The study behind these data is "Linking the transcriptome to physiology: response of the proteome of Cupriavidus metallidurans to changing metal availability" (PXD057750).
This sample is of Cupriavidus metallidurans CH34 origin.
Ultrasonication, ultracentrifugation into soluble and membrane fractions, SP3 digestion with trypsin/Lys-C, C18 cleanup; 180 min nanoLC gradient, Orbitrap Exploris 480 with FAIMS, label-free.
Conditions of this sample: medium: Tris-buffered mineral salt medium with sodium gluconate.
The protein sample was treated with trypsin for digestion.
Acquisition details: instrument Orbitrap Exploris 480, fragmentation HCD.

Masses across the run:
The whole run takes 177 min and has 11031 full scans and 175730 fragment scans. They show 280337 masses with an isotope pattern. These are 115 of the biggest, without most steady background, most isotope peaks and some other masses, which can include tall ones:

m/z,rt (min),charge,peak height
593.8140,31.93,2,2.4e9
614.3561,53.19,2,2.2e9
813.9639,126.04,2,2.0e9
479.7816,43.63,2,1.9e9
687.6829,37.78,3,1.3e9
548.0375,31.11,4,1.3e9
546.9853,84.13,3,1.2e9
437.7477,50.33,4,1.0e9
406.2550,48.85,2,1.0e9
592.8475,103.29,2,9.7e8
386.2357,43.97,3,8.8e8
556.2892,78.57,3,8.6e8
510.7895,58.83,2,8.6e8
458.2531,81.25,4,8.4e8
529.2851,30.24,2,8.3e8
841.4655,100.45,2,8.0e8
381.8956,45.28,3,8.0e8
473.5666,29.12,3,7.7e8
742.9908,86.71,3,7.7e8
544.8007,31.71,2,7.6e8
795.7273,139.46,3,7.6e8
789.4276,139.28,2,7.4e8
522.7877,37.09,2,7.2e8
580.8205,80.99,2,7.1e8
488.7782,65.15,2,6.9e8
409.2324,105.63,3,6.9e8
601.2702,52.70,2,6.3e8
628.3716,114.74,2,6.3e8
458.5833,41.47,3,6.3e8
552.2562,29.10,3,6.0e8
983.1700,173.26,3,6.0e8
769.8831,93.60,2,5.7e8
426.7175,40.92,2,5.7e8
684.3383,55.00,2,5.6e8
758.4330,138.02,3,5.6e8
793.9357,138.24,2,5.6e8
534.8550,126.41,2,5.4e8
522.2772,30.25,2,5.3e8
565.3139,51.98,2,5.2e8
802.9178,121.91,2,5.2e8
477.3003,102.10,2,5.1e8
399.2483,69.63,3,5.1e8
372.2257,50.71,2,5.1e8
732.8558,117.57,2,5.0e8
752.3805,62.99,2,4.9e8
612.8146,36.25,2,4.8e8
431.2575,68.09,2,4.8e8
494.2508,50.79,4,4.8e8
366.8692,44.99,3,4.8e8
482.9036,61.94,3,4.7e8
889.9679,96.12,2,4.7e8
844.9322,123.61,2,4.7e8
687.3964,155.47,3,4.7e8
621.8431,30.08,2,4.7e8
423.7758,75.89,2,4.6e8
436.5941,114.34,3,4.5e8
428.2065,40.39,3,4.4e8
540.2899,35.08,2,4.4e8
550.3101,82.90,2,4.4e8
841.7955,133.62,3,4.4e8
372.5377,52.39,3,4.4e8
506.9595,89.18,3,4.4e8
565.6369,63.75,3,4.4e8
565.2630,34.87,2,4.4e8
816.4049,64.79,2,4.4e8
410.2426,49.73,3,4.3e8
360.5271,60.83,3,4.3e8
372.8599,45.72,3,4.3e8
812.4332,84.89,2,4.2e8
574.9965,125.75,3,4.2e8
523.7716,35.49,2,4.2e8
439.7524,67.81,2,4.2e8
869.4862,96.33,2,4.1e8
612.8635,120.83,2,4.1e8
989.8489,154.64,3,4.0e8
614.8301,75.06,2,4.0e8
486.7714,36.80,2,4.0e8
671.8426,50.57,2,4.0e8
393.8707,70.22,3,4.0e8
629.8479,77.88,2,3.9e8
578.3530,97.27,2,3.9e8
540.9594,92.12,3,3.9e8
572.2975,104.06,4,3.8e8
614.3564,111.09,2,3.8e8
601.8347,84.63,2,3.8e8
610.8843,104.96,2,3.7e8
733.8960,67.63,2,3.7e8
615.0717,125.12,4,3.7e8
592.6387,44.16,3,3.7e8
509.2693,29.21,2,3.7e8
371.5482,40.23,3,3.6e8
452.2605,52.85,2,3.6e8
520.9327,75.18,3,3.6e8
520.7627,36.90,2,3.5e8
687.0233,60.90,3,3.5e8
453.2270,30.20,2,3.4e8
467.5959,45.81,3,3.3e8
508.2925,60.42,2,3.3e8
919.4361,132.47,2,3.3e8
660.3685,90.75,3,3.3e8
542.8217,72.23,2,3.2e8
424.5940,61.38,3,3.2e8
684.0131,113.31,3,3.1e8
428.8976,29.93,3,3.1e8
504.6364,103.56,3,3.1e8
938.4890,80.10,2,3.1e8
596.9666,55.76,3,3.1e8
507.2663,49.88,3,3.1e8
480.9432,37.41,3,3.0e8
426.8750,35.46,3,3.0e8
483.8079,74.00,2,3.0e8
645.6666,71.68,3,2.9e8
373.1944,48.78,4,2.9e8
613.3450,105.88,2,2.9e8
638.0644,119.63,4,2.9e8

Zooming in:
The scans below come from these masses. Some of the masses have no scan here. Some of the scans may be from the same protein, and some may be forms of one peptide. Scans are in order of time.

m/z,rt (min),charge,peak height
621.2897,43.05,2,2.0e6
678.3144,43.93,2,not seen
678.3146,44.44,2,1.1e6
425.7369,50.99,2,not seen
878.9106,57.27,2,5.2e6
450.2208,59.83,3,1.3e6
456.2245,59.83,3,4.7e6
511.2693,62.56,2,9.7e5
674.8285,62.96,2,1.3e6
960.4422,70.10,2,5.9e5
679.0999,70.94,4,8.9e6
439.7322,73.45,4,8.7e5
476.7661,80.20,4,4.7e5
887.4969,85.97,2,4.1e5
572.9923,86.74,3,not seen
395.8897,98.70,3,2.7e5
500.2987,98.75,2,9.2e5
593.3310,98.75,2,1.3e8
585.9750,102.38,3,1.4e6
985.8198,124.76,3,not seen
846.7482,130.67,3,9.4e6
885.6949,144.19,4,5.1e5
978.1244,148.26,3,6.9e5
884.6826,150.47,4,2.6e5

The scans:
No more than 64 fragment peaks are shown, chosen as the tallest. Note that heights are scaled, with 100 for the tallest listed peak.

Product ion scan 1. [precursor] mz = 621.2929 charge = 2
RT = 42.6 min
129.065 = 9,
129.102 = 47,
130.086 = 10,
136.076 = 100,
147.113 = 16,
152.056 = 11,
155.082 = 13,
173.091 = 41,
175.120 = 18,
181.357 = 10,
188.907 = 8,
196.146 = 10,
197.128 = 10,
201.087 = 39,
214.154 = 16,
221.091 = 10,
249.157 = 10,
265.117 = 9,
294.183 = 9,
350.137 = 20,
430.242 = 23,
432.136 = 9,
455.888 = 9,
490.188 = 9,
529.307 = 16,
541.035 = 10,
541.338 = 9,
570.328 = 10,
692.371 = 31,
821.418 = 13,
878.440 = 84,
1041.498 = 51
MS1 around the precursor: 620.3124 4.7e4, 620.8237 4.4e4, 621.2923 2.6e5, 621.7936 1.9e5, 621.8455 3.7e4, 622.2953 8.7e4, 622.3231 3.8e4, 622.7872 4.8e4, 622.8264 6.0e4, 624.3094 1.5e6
Best match: AEYGEYVTGPR [99%]
Ion assignments: 175.120 (y1) | 430.242 (y4) | 529.307 (y5) | 692.371 (y6) | 821.418 (y7) | 878.440 (y8) | 1041.498 (y9) | 201.087 (b2) | 173.091 (a2) | 155.082 (GP internal) | 221.091 (YG internal) | 350.137 (EYG internal) | 136.076 (Imm-Y)

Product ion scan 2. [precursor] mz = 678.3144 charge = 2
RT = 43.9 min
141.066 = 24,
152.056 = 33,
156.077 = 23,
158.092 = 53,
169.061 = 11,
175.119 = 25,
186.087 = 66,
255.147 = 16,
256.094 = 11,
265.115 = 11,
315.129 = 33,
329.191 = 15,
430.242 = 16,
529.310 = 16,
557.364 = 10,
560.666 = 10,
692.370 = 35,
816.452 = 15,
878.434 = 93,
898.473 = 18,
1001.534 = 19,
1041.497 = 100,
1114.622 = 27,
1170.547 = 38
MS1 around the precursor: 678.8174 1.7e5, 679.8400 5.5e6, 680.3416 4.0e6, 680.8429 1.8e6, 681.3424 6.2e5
Compared with scan 1, this peptide measures about 114.04 Da heavier. The peaks in common include that scan's y1, y4, y5, y6, y8 and y9. Moved by the same mass: scan 1's b2 to 315.129 (b3 here).
Best match: NAEYGEYVTGPR [99%]
Ion assignments: 175.119 (y1) | 329.191 (y3) | 430.242 (y4) | 529.310 (y5) | 692.370 (y6) | 878.434 (y8) | 1041.497 (y9) | 1170.547 (y10) | 186.087 (b2) | 315.129 (b3) | 255.147 (y2-NH3) | 169.061 (b2-NH3) | 158.092 (a2)

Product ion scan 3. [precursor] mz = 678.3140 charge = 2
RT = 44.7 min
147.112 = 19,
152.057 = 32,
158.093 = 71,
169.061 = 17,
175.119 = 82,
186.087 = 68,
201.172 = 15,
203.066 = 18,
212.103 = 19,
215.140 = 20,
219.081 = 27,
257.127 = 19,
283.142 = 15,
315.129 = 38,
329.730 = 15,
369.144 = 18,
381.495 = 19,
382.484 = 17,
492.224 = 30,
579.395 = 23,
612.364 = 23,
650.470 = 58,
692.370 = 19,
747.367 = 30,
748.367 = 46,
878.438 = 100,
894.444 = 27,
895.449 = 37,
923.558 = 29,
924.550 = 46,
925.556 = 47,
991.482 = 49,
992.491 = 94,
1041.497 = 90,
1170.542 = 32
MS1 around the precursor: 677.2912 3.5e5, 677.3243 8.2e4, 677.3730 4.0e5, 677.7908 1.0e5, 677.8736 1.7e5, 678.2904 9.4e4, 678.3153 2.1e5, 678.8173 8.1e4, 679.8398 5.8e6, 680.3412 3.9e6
Same precursor as scan 2. The peaks in common include that scan's b2, b3, y1, y6, y8, y9 and y10.
Best match: NAEYGEYVTGPR [90%]
Ion assignments: 175.119 (y1) | 692.370 (y6) | 878.438 (y8) | 1041.497 (y9) | 1170.542 (y10) | 186.087 (b2) | 315.129 (b3) | 169.061 (b2-NH3) | 158.093 (a2)

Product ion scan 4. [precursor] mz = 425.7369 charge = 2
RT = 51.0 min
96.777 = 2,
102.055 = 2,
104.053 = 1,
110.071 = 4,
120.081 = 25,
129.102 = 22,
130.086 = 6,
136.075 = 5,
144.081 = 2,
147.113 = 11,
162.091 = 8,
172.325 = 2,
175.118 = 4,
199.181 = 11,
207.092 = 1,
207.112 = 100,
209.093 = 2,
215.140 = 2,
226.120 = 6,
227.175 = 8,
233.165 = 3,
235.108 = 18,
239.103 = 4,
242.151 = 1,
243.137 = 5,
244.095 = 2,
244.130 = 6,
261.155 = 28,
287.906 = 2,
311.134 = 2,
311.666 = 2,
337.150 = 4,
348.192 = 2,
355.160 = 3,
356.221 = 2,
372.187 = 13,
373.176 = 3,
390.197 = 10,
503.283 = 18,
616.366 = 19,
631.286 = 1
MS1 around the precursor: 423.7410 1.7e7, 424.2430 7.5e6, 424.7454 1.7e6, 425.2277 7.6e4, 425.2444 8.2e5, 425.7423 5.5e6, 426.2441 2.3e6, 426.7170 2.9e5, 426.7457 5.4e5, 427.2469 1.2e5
Best match: SFLLENK [99%]
Ion assignments: 147.113 (y1) | 261.155 (y2) | 390.197 (y3) | 503.283 (y4) | 616.366 (y5) | 235.108 (b2) | 348.192 (b3) | 129.102 (y1-H2O) | 130.086 (y1-NH3) | 244.130 (y2-NH3) | 372.187 (y3-H2O) | 243.137 (y4-H2O²⁺) | 207.112 (a2) | 199.181 (LL-CO internal) | 227.175 (LL internal) | 244.095 (EN internal) | 356.221 (LLE internal) | 102.055 (Imm-E) | 120.081 (Imm-F)

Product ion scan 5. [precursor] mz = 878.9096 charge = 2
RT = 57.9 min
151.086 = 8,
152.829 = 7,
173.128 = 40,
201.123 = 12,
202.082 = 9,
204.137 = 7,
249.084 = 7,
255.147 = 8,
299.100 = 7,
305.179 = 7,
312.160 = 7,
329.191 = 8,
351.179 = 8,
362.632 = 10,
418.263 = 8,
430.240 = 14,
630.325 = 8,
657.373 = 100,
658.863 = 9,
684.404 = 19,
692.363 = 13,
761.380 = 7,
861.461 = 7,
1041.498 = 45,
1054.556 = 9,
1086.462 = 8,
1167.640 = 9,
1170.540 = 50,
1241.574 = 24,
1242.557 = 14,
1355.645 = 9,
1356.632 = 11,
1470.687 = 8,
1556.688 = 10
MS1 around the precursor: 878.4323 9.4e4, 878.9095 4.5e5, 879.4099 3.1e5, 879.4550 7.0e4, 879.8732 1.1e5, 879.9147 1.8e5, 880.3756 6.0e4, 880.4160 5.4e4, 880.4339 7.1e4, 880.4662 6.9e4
Compared with scan 2, the neutral mass is about 401.19 Da heavier. Shared peaks include scan 2's y3, y4, y6, y9 and y10.
Best match: SISNNAEYGEYVTGPR [99%]
Ion assignments: 329.191 (y3) | 430.240 (y4) | 692.363 (y6) | 1041.498 (y9) | 1170.540 (y10) | 1241.574 (y11) | 1556.688 (y14) | 201.123 (b2) | 255.147 (y2-NH3) | 173.128 (a2) | 202.082 (SN internal)

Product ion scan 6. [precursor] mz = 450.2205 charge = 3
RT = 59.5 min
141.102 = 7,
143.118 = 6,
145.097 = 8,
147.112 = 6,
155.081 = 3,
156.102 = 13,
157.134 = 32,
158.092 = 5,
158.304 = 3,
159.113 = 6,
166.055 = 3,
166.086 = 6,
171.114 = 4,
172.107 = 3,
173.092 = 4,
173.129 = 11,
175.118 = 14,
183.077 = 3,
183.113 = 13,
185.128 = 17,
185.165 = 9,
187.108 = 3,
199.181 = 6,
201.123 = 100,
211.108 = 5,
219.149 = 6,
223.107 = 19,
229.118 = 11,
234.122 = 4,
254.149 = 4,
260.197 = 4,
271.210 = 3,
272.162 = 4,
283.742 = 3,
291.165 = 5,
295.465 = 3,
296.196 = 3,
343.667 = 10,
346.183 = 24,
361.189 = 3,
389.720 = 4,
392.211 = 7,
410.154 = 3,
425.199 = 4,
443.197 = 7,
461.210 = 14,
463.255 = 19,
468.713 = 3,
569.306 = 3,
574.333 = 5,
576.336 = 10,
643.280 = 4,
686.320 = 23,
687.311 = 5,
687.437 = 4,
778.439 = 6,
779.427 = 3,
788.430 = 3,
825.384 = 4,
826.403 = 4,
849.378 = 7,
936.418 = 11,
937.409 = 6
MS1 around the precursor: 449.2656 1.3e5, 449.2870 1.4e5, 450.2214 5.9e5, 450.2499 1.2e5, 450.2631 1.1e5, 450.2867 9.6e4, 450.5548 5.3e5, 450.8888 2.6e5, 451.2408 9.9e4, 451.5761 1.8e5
Best match: DIALSYATAN[Ammonia-loss]GGGR [60%]
Ion assignments: 175.118 (y1) | 346.183 (y4) | 443.197 (y5) | 686.320 (y8) | 343.667 (y8²⁺) | 849.378 (y9) | 425.199 (y9²⁺) | 936.418 (y10) | 468.713 (y10²⁺) | 229.118 (b2) | 158.092 (y1-NH3) | 211.108 (b2-H2O) | 201.123 (a2) | 272.162 (a3) | 145.097 (AT-CO internal) | 155.081 (AT-H2O internal) | 157.134 (IA-CO internal) | 173.092 (AT internal) | 185.128 (IA internal)

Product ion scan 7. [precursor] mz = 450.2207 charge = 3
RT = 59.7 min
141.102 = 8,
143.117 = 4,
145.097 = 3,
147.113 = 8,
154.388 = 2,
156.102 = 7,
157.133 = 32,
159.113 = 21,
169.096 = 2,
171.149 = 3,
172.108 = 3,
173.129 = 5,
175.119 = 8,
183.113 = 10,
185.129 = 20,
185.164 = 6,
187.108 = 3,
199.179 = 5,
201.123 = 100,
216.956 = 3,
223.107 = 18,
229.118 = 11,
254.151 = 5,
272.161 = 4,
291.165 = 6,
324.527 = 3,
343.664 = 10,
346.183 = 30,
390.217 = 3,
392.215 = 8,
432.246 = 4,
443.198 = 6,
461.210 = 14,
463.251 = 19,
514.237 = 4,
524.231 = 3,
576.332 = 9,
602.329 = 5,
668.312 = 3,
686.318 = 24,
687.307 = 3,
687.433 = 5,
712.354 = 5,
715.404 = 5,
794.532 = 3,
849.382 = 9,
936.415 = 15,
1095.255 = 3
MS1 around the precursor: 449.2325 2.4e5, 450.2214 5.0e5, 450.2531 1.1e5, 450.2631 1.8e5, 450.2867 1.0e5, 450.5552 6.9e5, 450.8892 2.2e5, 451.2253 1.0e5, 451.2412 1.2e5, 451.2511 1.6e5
Best match: DIALSYATAN[Ammonia-loss]GGGR [75%]
Ion assignments: 175.119 (y1) | 346.183 (y4) | 443.198 (y5) | 514.237 (y6) | 686.318 (y8) | 343.664 (y8²⁺) | 849.382 (y9) | 936.415 (y10) | 229.118 (b2) | 668.312 (y8-H2O) | 201.123 (a2) | 272.161 (a3) | 157.133 (IA-CO internal) | 185.129 (IA internal)

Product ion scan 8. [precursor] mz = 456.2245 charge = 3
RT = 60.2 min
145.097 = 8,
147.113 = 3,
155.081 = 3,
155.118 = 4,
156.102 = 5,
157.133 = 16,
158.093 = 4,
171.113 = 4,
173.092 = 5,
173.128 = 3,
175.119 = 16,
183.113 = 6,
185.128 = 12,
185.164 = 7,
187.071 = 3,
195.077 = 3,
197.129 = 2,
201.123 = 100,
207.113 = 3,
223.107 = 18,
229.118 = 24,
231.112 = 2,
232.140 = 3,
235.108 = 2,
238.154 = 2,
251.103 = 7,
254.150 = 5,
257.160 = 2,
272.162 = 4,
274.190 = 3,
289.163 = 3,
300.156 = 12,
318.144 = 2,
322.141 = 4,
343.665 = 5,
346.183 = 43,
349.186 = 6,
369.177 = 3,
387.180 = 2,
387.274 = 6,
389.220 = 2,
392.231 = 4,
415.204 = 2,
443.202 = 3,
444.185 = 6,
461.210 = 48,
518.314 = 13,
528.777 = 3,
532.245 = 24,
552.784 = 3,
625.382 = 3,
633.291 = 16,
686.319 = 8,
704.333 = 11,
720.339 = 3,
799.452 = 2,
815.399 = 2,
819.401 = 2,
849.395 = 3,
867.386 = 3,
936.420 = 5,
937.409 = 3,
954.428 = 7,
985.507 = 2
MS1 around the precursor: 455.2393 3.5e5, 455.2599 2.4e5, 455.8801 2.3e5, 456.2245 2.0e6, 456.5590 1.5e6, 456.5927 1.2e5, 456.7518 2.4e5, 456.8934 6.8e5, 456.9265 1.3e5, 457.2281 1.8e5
Best match: DIALSYATAN[Deamidated]GGGR [99%]
Ion assignments: 175.119 (y1) | 232.140 (y2) | 289.163 (y3) | 346.183 (y4) | 461.210 (y5) | 231.112 (y5²⁺) | 532.245 (y6) | 633.291 (y7) | 704.333 (y8) | 867.386 (y9) | 954.428 (y10) | 229.118 (b2) | 300.156 (b3) | 158.093 (y1-NH3) | 444.185 (y5-NH3) | 686.319 (y8-H2O) | 343.665 (y8-H2O²⁺) | 849.395 (y9-H2O) | 936.420 (y10-H2O) | 937.409 (y10-NH3) | 201.123 (a2) | 272.162 (a3) | 145.097 (AT-CO internal) | 155.081 (AT-H2O internal) | 157.133 (IA-CO internal) | 173.092 (AT internal) | 185.128 (IA internal) | 187.071 (AN[Deamidated] internal) | 207.113 (YA-CO internal) | 223.107 (SY-CO internal) | 235.108 (YA internal) | 251.103 (SY internal) | 322.141 (SYA internal)

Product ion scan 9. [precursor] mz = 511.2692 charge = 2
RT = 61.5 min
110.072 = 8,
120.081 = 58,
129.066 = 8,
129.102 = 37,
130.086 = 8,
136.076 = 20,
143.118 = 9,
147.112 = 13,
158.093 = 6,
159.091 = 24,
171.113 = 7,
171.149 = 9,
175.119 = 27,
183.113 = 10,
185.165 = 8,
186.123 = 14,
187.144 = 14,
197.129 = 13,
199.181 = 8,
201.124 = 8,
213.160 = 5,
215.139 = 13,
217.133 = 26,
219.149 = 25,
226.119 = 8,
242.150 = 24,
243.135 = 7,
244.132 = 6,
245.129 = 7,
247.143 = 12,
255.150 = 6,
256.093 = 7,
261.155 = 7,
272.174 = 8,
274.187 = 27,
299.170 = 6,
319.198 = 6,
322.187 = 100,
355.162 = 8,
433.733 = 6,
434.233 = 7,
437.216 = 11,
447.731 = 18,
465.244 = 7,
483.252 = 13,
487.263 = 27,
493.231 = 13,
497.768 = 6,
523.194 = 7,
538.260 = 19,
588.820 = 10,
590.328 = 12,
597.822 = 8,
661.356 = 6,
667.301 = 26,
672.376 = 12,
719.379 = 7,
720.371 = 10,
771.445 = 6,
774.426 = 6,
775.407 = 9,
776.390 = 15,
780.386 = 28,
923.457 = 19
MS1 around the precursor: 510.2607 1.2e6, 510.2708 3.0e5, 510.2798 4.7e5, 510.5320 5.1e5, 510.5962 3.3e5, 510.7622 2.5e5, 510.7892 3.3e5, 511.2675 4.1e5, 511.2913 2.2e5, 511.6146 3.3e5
Best match: AGIIETN[Deamidated]FR [99%]
Ion assignments: 175.119 (y1) | 322.187 (y2) | 437.216 (y3) | 538.260 (y4) | 667.301 (y5) | 780.386 (y6) | 129.066 (b2) | 242.150 (b3) | 158.093 (y1-NH3) | 120.081 (Imm-F)

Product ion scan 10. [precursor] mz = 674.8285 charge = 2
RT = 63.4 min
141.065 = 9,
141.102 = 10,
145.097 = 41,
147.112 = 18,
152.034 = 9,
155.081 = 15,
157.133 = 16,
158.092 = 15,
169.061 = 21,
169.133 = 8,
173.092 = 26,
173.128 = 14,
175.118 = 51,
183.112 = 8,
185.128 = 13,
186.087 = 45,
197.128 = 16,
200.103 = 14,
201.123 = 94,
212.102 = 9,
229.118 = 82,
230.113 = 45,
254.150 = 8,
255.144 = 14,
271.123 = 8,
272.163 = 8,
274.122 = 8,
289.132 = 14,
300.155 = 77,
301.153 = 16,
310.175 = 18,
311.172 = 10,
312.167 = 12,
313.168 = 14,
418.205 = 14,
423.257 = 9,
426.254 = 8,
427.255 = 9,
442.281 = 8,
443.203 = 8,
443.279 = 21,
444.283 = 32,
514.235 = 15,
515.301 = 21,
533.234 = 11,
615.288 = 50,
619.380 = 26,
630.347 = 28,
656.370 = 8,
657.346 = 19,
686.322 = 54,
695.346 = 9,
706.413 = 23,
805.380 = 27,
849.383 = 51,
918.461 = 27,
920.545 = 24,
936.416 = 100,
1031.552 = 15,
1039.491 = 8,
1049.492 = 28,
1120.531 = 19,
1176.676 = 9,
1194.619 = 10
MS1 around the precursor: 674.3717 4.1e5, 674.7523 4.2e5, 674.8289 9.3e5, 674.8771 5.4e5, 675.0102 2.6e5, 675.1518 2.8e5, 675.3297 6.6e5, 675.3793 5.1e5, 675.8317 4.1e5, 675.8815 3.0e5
Relative to scan 8, this peptide measures about 18.01 Da lighter. The peaks in common include that scan's b2, b3 and y1. Moved by the same mass: scan 8's y5 to 443.203, y6 to 514.235, y7 to 615.288, y8 to 686.322, y9 to 849.383.
Best match: DIALSYATAN[Ammonia-loss]GGGR [65%]
Ion assignments: 175.118 (y1) | 443.203 (y5) | 514.235 (y6) | 615.288 (y7) | 686.322 (y8) | 849.383 (y9) | 936.416 (y10) | 1049.492 (y11) | 1120.531 (y12) | 229.118 (b2) | 300.155 (b3) | 158.092 (y1-NH3) | 201.123 (a2) | 272.163 (a3) | 141.065 (AN[Ammonia-loss]-CO internal) | 145.097 (AT-CO internal) | 155.081 (AT-H2O internal) | 157.133 (IA-CO internal) | 169.061 (AN[Ammonia-loss] internal) | 173.092 (AT internal) | 185.128 (IA internal)

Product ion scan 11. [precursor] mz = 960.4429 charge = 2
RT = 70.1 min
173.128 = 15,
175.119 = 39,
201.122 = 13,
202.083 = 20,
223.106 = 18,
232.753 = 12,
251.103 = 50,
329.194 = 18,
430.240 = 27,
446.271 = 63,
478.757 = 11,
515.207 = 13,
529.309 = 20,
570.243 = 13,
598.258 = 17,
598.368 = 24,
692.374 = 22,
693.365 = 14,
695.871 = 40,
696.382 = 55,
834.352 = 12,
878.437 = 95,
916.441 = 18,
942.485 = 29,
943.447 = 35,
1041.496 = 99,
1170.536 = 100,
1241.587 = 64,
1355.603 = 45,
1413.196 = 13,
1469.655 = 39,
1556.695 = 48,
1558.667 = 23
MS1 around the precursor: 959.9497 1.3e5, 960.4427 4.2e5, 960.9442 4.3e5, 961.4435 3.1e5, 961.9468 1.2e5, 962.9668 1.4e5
Against scan 5, the neutral mass is about 163.07 Da heavier. Shared peaks include that scan's y3, y4, y6, y9, y10, y11 and y14.
Best match: YSISNNAEYGEYVTGPR [99%]
Ion assignments: 175.119 (y1) | 329.194 (y3) | 430.240 (y4) | 529.309 (y5) | 692.374 (y6) | 878.437 (y8) | 1041.496 (y9) | 1170.536 (y10) | 1241.587 (y11) | 1355.603 (y12) | 1469.655 (y13) | 1556.695 (y14) | 251.103 (b2) | 223.106 (a2) | 173.128 (SI-CO internal) | 201.122 (SI internal) | 202.083 (SN internal)

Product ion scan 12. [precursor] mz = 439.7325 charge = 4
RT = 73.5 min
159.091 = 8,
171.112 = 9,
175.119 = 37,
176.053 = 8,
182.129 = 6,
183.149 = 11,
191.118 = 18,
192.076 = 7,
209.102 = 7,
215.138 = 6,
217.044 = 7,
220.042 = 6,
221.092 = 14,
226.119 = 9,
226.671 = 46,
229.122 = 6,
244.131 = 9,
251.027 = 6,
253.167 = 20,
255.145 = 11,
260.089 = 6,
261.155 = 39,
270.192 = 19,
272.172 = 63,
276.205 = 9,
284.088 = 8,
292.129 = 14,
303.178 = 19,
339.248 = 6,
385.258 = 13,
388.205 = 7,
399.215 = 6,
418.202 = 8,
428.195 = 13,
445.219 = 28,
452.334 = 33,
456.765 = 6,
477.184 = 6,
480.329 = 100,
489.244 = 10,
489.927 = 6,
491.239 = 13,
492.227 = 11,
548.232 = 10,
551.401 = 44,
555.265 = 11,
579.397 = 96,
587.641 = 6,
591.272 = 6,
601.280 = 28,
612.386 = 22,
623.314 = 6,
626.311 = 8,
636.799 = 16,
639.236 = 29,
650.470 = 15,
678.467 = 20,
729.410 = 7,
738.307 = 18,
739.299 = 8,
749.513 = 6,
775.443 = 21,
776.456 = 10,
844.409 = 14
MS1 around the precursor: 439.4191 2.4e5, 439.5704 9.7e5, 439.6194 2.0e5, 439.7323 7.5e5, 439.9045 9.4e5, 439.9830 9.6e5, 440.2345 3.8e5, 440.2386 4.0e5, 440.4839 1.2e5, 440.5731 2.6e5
Best match: AFAHGFNVHYGAVIPR [99%]
Ion assignments: 175.119 (y1) | 272.172 (y2) | 385.258 (y3) | 612.386 (y6) | 775.443 (y7) | 456.765 (y8²⁺) | 844.409 (b8) | 491.239 (b9²⁺) | 601.280 (b11²⁺) | 636.799 (b12²⁺) | 255.145 (y2-NH3) | 191.118 (a2) | 292.129 (YGA internal)

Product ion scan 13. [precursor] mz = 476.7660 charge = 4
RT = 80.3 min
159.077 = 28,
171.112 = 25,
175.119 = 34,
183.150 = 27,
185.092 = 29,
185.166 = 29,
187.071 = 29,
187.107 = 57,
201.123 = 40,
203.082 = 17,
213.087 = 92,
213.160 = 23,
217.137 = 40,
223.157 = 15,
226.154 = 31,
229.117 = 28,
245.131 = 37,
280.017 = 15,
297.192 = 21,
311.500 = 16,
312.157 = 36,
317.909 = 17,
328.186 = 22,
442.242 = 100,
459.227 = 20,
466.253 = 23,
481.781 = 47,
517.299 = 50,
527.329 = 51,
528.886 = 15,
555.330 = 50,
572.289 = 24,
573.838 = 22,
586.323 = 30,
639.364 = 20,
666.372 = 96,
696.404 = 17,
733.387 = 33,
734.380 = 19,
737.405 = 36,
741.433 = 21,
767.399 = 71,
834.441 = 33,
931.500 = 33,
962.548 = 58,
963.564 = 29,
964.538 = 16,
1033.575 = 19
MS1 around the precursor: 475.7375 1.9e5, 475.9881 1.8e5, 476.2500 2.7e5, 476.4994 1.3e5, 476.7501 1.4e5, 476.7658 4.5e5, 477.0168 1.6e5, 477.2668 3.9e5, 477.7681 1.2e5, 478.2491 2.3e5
Best match: ADLDVIMIAPKAPGHTVR [90%]
Ion assignments: 175.119 (y1) | 666.372 (y6) | 737.405 (y7) | 962.548 (y9) | 481.781 (y9²⁺) | 1033.575 (y10) | 517.299 (y10²⁺) | 573.838 (y11²⁺) | 639.364 (y12²⁺) | 187.071 (b2) | 159.077 (a2) | 297.192 (APK internal) | 328.186 (LDV internal) | 459.227 (DVIM internal)

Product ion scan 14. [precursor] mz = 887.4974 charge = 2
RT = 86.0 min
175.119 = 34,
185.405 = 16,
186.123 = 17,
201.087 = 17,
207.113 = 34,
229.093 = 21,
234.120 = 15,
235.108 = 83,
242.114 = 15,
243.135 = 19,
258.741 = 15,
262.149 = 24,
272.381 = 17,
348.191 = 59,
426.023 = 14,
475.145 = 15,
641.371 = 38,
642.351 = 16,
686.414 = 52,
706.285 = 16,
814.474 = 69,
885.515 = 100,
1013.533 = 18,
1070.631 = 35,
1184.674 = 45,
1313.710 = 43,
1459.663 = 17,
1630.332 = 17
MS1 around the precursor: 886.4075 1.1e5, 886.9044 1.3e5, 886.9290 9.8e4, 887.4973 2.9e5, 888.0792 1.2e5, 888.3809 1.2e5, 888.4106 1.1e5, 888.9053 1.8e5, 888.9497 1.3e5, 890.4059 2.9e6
Compared with scan 4, this peptide measures about 923.52 Da heavier. The peaks in common include that scan's b2 and b3. Shifted by that mass: that scan's y1 to 1070.631 (y10 here), y2 to 1184.674 (y11 here), y3 to 1313.710 (y12 here).
Best match: SFLLENK[Carbamidomethyl]AGAPTLISR [90%]
Ion assignments: 175.119 (y1) | 262.149 (y2) | 686.414 (y6) | 814.474 (y8) | 885.515 (y9) | 1070.631 (y10) | 1184.674 (y11) | 1313.710 (y12) | 235.108 (b2) | 348.191 (b3) | 207.113 (a2) | 243.135 (LE internal)

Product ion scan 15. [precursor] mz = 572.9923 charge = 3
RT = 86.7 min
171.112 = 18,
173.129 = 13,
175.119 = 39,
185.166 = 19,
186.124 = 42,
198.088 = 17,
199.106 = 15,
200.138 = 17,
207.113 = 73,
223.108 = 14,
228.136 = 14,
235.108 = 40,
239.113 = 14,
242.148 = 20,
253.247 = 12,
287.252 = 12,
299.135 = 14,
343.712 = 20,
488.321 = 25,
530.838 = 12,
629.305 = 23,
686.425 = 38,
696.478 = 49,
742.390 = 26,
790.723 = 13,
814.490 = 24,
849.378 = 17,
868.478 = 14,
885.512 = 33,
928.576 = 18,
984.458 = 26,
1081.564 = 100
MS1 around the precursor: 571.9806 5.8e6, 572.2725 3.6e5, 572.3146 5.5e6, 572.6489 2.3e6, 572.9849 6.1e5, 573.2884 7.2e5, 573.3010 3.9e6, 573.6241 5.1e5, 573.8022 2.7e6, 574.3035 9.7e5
Compared with scan 14, the neutral mass is about 57.03 Da lighter. The peaks in common include that scan's b2, y1, y6, y8 and y9.
Best match: SFLLENKAGAPTLISR [90%]
Ion assignments: 175.119 (y1) | 488.321 (y4) | 686.425 (y6) | 343.712 (y6²⁺) | 814.490 (y8) | 885.512 (y9) | 235.108 (b2) | 868.478 (y9-NH3) | 207.113 (a2)

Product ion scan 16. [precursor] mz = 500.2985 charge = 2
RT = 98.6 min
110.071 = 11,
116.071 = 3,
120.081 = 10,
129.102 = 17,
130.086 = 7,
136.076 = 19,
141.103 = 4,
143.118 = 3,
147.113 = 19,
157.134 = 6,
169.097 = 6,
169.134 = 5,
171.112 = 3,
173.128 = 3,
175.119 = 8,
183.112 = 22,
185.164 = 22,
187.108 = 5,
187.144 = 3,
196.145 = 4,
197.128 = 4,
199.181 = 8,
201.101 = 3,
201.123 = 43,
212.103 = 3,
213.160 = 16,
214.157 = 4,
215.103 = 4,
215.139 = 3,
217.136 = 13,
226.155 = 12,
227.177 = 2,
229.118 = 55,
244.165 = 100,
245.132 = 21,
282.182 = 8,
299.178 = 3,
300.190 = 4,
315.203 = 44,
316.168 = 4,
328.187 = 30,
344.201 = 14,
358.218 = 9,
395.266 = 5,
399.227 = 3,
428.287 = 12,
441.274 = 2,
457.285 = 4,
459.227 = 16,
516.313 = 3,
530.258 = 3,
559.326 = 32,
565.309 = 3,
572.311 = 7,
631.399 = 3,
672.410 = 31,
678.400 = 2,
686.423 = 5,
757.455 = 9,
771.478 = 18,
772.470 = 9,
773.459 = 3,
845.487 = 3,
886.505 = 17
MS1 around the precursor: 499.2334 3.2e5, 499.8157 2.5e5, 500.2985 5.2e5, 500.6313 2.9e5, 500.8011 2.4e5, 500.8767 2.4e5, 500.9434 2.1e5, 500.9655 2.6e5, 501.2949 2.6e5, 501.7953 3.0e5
Best match: LDVIMIAPK [99%]
Ion assignments: 147.113 (y1) | 244.165 (y2) | 315.203 (y3) | 428.287 (y4) | 559.326 (y5) | 672.410 (y6) | 771.478 (y7) | 886.505 (y8) | 229.118 (b2) | 328.187 (b3) | 441.274 (b4) | 572.311 (b5) | 129.102 (y1-H2O) | 130.086 (y1-NH3) | 226.155 (y2-H2O) | 201.123 (a2) | 300.190 (a3) | 141.103 (AP-CO internal) | 169.097 (AP internal) | 185.164 (VI-CO internal) | 187.108 (DV-CO internal) | 213.160 (VI internal) | 215.103 (DV internal) | 217.136 (IM-CO internal) | 245.132 (IM internal) | 282.182 (IAP internal) | 316.168 (MIA internal) | 344.201 (VIM internal) | 358.218 (IMI internal) | 457.285 (VIMI internal) | 459.227 (DVIM internal)

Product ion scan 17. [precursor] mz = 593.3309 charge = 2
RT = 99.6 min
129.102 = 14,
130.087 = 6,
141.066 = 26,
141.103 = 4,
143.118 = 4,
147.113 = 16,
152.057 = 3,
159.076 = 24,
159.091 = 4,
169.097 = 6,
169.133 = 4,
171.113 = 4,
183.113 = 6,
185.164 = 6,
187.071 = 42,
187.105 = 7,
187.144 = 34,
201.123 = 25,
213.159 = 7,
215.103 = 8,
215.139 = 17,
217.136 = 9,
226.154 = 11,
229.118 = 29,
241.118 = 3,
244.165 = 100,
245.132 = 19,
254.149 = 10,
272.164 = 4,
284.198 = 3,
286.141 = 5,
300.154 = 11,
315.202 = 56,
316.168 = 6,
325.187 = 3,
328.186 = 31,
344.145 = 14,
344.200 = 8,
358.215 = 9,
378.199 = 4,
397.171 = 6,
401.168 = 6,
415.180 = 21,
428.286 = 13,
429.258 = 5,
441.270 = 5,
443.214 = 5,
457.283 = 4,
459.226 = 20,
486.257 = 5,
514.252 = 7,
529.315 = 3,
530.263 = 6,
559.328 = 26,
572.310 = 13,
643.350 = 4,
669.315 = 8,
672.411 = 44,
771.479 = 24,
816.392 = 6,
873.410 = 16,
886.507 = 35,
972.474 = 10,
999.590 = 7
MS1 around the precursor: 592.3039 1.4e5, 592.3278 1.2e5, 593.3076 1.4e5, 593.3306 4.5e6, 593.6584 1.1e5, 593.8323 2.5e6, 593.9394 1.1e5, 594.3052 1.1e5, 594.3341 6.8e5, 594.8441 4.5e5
Compared with scan 16, the neutral mass is about 186.06 Da heavier. The two peak together, so the shorter may have broken off the longer in the ion source. Recurring here: that scan's y1, y2, y3, y4, y5, y6, y7 and y8. Shifted by that mass: that scan's b2 to 415.180 (b4 here), b3 to 514.252 (b5 here).
Best match: ADLDVIMIAPK [99%]
Ion assignments: 147.113 (y1) | 244.165 (y2) | 315.202 (y3) | 428.286 (y4) | 559.328 (y5) | 672.411 (y6) | 771.479 (y7) | 886.507 (y8) | 999.590 (y9) | 187.071 (b2) | 300.154 (b3) | 415.180 (b4) | 514.252 (b5) | 129.102 (y1-H2O) | 130.087 (y1-NH3) | 226.154 (y2-H2O) | 397.171 (b4-H2O) | 159.076 (a2) | 486.257 (a5) | 141.103 (AP-CO internal) | 169.097 (AP internal) | 185.164 (VI-CO internal) | 201.123 (DL-CO internal) | 213.159 (VI internal) | 215.103 (DV internal) | 217.136 (IM-CO internal) | 229.118 (DL internal) | 245.132 (IM internal) | 316.168 (MIA internal) | 328.186 (LDV internal) | 344.145 (DLD internal) | 344.200 (VIM internal) | 358.215 (IMI internal) | 441.270 (LDVI internal) | 443.214 (DLDV internal) | 457.283 (VIMI internal) | 459.226 (DVIM internal)

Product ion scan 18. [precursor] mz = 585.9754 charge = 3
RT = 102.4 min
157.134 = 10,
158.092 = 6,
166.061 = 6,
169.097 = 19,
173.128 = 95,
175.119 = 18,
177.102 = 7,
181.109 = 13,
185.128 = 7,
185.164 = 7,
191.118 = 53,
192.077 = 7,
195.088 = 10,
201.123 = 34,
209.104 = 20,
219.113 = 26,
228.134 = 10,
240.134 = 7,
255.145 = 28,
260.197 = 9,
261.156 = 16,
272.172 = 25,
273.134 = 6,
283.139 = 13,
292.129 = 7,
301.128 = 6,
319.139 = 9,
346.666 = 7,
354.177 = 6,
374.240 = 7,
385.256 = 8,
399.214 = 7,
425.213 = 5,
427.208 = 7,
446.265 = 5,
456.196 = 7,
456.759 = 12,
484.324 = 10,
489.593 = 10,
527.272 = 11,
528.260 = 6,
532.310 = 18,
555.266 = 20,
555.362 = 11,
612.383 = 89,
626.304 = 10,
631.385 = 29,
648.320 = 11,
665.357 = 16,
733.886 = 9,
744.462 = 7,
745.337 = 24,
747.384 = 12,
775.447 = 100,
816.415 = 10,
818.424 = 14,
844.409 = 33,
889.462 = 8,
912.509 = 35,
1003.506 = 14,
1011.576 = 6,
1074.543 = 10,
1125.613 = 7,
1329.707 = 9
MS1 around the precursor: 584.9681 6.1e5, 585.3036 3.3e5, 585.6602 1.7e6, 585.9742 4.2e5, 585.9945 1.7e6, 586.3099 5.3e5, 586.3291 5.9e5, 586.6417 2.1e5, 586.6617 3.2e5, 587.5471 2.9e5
The same neutral mass as scan 12, in a different charge state, but 29 min later. Recurring here: that scan's b8, y1, y2, y3, y6, y7 and y8²⁺.
Best match: AFAHGFNVHYGAVIPR [99%]
Ion assignments: 175.119 (y1) | 272.172 (y2) | 385.256 (y3) | 484.324 (y4) | 555.362 (y5) | 612.383 (y6) | 775.447 (y7) | 912.509 (y8) | 456.759 (y8²⁺) | 1011.576 (y9) | 1125.613 (y10) | 1329.707 (y12) | 665.357 (y12²⁺) | 733.886 (y13²⁺) | 489.593 (y13³⁺) | 219.113 (b2) | 427.208 (b4) | 745.337 (b7) | 844.409 (b8) | 158.092 (y1-NH3) | 255.145 (y2-NH3) | 191.118 (a2) | 399.214 (a4) | 816.415 (a8) | 181.109 (AH-CO internal) | 195.088 (HG internal) | 209.104 (AH internal) | 228.134 (GAV internal) | 273.134 (HY-CO internal) | 292.129 (YGA internal) | 301.128 (HY internal) | 319.139 (GFN internal) | 456.196 (HGFN internal)

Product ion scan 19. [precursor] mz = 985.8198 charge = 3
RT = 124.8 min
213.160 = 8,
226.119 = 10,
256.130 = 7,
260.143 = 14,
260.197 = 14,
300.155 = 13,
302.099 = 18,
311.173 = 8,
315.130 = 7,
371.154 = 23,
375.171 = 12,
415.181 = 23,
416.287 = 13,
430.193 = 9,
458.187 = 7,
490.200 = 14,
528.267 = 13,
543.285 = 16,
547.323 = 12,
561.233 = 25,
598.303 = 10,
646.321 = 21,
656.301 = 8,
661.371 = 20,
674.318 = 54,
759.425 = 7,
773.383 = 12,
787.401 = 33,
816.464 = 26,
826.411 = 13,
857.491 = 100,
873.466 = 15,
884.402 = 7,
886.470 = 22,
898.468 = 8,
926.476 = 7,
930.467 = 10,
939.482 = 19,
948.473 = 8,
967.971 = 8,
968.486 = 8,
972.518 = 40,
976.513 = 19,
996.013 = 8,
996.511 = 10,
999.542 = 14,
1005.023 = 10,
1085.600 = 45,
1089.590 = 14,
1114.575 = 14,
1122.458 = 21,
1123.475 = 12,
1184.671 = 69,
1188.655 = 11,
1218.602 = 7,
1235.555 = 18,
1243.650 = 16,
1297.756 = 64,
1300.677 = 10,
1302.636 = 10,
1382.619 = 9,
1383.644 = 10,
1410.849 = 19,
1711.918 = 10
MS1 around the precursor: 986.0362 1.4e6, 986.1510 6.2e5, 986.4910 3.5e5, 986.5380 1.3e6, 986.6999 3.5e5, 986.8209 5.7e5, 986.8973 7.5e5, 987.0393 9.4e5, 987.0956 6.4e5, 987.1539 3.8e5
Best match: NFREETETDLFGEQAVLC[Carbamidomethyl]GGTVELIK [90%]
Ion assignments: 260.197 (y2) | 976.513 (y9) | 1089.590 (y10) | 1188.655 (y11) | 787.401 (y15²⁺) | 1122.458 (b9) | 1235.555 (b10) | 1382.619 (b11) | 884.402 (b15²⁺)

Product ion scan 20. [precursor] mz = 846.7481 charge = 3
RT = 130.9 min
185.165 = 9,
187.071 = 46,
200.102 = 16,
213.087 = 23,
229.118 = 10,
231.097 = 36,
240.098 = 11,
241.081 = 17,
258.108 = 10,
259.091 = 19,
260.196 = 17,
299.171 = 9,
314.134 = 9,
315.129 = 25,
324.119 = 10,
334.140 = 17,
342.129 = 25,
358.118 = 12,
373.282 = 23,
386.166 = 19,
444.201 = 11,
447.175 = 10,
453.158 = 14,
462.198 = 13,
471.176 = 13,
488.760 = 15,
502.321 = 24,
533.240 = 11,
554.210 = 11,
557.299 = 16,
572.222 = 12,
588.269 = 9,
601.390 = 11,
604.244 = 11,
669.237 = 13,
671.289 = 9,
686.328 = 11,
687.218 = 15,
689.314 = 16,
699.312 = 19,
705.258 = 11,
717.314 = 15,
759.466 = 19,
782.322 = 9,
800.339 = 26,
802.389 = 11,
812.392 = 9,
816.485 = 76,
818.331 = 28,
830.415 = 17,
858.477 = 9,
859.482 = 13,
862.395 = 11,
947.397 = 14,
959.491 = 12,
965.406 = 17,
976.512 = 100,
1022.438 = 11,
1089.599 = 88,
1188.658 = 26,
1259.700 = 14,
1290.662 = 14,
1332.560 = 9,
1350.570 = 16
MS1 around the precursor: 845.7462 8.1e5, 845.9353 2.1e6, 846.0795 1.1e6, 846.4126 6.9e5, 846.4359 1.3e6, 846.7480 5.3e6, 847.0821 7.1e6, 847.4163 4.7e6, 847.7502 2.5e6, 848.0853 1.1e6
Relative to scan 19, the neutral mass is about 417.22 Da lighter. The peaks in common include scan 19's y2, y9, y10 and y11. Shifted by that mass: that scan's b9 to 705.258 (b6 here), b10 to 818.331 (b7 here), b11 to 965.406 (b8 here).
Best match: EETETDLFGEQAVLC[Carbamidomethyl]GGTVELIK [99%]
Ion assignments: 260.196 (y2) | 373.282 (y3) | 502.321 (y4) | 601.390 (y5) | 759.466 (y7) | 816.485 (y8) | 976.512 (y9) | 488.760 (y9²⁺) | 1089.599 (y10) | 1188.658 (y11) | 1259.700 (y12) | 259.091 (b2) | 705.258 (b6) | 818.331 (b7) | 965.406 (b8) | 1022.438 (b9) | 1350.570 (b12) | 959.491 (y9-NH3) | 241.081 (b2-H2O) | 342.129 (b3-H2O) | 471.176 (b4-H2O) | 572.222 (b5-H2O) | 800.339 (b7-H2O) | 947.397 (b8-H2O) | 1332.560 (b12-H2O) | 231.097 (a2) | 187.071 (GE internal) | 200.102 (QA internal) | 229.118 (DL internal) | 240.098 (EQ-H2O internal) | 258.108 (EQ internal) | 299.171 (QAV internal) | 315.129 (GEQ internal) | 334.140 (FGE internal) | 386.166 (GEQA internal) | 447.175 (TETD internal) | 462.198 (FGEQ internal)

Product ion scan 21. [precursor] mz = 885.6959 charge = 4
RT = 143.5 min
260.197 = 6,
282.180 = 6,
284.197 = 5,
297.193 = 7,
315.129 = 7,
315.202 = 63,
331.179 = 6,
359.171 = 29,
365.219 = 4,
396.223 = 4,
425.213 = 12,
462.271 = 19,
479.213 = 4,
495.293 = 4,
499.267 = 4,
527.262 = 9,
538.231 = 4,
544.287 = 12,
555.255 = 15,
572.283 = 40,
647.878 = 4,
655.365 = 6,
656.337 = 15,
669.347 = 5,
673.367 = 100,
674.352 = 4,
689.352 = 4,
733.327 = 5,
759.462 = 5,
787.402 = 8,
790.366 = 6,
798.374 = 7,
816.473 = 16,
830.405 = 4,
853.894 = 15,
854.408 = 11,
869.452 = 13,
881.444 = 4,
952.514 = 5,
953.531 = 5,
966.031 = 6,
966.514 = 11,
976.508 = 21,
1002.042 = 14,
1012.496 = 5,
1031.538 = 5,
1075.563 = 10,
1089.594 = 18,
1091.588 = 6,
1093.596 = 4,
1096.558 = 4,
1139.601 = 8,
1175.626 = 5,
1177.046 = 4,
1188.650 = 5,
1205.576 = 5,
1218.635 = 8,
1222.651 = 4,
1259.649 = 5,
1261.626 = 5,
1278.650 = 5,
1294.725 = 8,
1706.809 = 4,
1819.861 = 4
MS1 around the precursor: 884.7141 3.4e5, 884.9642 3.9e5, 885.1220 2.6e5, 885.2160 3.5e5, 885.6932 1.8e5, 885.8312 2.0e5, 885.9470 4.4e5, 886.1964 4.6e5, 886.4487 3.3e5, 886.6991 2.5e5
Relative to scan 19, the neutral mass is about 584.32 Da heavier. The peaks in common include that scan's y2, y9, y10, y11 and y15²⁺. Moved by the same mass: scan 19's b9 to 1706.809 (b15 here), b10 to 1819.861 (b16 here).
Best match: AGIIETNFREETETDLFGEQAVLC[Carbamidomethyl]GGTVELIK [90%]
Ion assignments: 260.197 (y2) | 759.462 (y7) | 816.473 (y8) | 976.508 (y9) | 1089.594 (y10) | 1188.650 (y11) | 787.402 (y15²⁺) | 1706.809 (b15) | 853.894 (b15²⁺) | 1819.861 (b16) | 1012.496 (b18²⁺) | 881.444 (parent-NH3⁴⁺)

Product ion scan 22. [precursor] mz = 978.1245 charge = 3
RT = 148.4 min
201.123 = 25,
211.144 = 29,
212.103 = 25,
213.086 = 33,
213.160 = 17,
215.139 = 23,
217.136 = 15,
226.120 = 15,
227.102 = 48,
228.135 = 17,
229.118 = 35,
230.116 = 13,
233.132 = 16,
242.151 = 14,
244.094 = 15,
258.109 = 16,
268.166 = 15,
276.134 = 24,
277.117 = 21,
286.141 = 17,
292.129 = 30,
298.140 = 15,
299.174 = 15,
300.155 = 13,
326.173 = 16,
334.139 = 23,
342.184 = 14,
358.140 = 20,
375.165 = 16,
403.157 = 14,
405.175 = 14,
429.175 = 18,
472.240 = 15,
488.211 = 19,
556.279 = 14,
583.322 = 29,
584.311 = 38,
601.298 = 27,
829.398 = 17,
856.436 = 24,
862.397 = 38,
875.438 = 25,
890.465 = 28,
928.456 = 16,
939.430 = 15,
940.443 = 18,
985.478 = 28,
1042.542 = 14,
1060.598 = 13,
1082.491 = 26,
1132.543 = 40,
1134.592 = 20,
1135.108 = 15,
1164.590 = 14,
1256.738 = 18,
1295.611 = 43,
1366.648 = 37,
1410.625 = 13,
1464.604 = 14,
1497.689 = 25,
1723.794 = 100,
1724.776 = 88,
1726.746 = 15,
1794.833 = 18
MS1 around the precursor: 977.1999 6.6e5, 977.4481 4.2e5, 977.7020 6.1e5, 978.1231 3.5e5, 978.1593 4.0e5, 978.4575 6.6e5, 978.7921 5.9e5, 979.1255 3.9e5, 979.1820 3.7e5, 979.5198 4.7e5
Best match: AGFETLVEAGYAPEMAYFEC[Carbamidomethyl]LH[Carbamidomethyl]ELK [25%]; AGFETLVEAGYAPEMAYFEC[Carbamidomethyl]LHELK[Carbamidomethyl] [10%]
Ion assignments (top candidate): 583.322 (y4) | 856.436 (y6) | 985.478 (y7) | 1132.543 (y8) | 1295.611 (y9) | 1366.648 (y10) | 1497.689 (y11) | 1723.794 (y13) | 862.397 (y13²⁺) | 1794.833 (y14) | 276.134 (b3) | 405.175 (b4) | 488.211 (b5-H2O) | 601.298 (b6-H2O) | 258.109 (EAG internal) | 292.129 (AGY internal) | 298.140 (APE internal) | 300.155 (VEA internal) | 334.139 (GFE internal)

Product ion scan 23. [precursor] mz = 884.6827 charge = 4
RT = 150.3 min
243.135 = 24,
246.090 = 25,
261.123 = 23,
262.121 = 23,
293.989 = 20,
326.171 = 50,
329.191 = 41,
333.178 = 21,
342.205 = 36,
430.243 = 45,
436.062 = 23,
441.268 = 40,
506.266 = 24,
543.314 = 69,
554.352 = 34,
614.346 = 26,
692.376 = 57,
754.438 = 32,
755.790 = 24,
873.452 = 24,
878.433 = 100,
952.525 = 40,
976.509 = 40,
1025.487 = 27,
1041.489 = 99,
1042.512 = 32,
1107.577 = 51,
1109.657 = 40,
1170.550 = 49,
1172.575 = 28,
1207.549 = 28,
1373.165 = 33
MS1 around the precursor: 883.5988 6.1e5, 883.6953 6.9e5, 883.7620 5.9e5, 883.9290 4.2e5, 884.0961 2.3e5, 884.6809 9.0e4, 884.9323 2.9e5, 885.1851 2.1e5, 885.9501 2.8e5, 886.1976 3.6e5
Relative to scan 11, the neutral mass is about 1615.83 Da heavier. Recurring here: scan 11's y3, y4, y6, y8, y9 and y10.
Best match: LIVDLIYEGGIANMNYSISNNAEYGEYVTGPR [90%]
Ion assignments: 329.191 (y3) | 430.243 (y4) | 692.376 (y6) | 878.433 (y8) | 1041.489 (y9) | 1170.550 (y10) | 441.268 (b4) | 554.352 (b5)

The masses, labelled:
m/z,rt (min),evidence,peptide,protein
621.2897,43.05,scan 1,AEYGEYVTGPR,ilvC
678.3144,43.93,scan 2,NAEYGEYVTGPR,ilvC
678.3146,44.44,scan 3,NAEYGEYVTGPR,ilvC
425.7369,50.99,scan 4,SFLLENK,ilvC
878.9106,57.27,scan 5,SISNNAEYGEYVTGPR,ilvC
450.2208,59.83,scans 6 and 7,DIALSYATAN[Ammonia-loss]GGGR (uncertain),"ilvC, if the peptide is right"
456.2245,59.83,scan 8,DIALSYATAN[Deamidated]GGGR,ilvC
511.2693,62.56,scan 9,AGIIETN[Deamidated]FR,ilvC
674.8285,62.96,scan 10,DIALSYATAN[Ammonia-loss]GGGR (uncertain),"ilvC, if the peptide is right"
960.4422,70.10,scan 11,YSISNNAEYGEYVTGPR,ilvC
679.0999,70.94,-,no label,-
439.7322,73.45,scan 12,AFAHGFNVHYGAVIPR,ilvC
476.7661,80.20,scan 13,ADLDVIMIAPKAPGHTVR,ilvC
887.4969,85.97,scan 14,SFLLENK[Carbamidomethyl]AGAPTLISR,ilvC
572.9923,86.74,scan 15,SFLLENKAGAPTLISR,ilvC
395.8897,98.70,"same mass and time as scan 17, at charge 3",ADLDVIMIAPK,ilvC
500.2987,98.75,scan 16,LDVIMIAPK,ilvC
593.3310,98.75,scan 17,ADLDVIMIAPK,ilvC
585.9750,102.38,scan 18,AFAHGFNVHYGAVIPR,ilvC
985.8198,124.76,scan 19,NFREETETDLFGEQAVLC[Carbamidomethyl]GGTVELIK,ilvC
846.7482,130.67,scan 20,EETETDLFGEQAVLC[Carbamidomethyl]GGTVELIK,ilvC
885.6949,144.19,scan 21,AGIIETNFREETETDLFGEQAVLC[Carbamidomethyl]GGTVELIK,ilvC
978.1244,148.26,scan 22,AGFETLVEAGYAPEMAYFEC[Carbamidomethyl]LH[Carbamidomethyl]ELK (only a guess),"ilvC, if the peptide is right"
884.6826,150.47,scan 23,LIVDLIYEGGIANMNYSISNNAEYGEYVTGPR,ilvC

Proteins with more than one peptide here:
- Scans 1, 2, 3, 4, 5, 8, 9, 11, 12, 13, 14, 15, 16, 17, 18, 19, 20, 21 and 23: 16 peptides of Ketol-acid reductoisomerase (NADP(+)) (ilvC, Q1LPX7). These scans cover residues 104-137, 162-207, 233-264 and 289-304 of its 338 residues. Scans 6, 7, 10 and 22 may belong here too.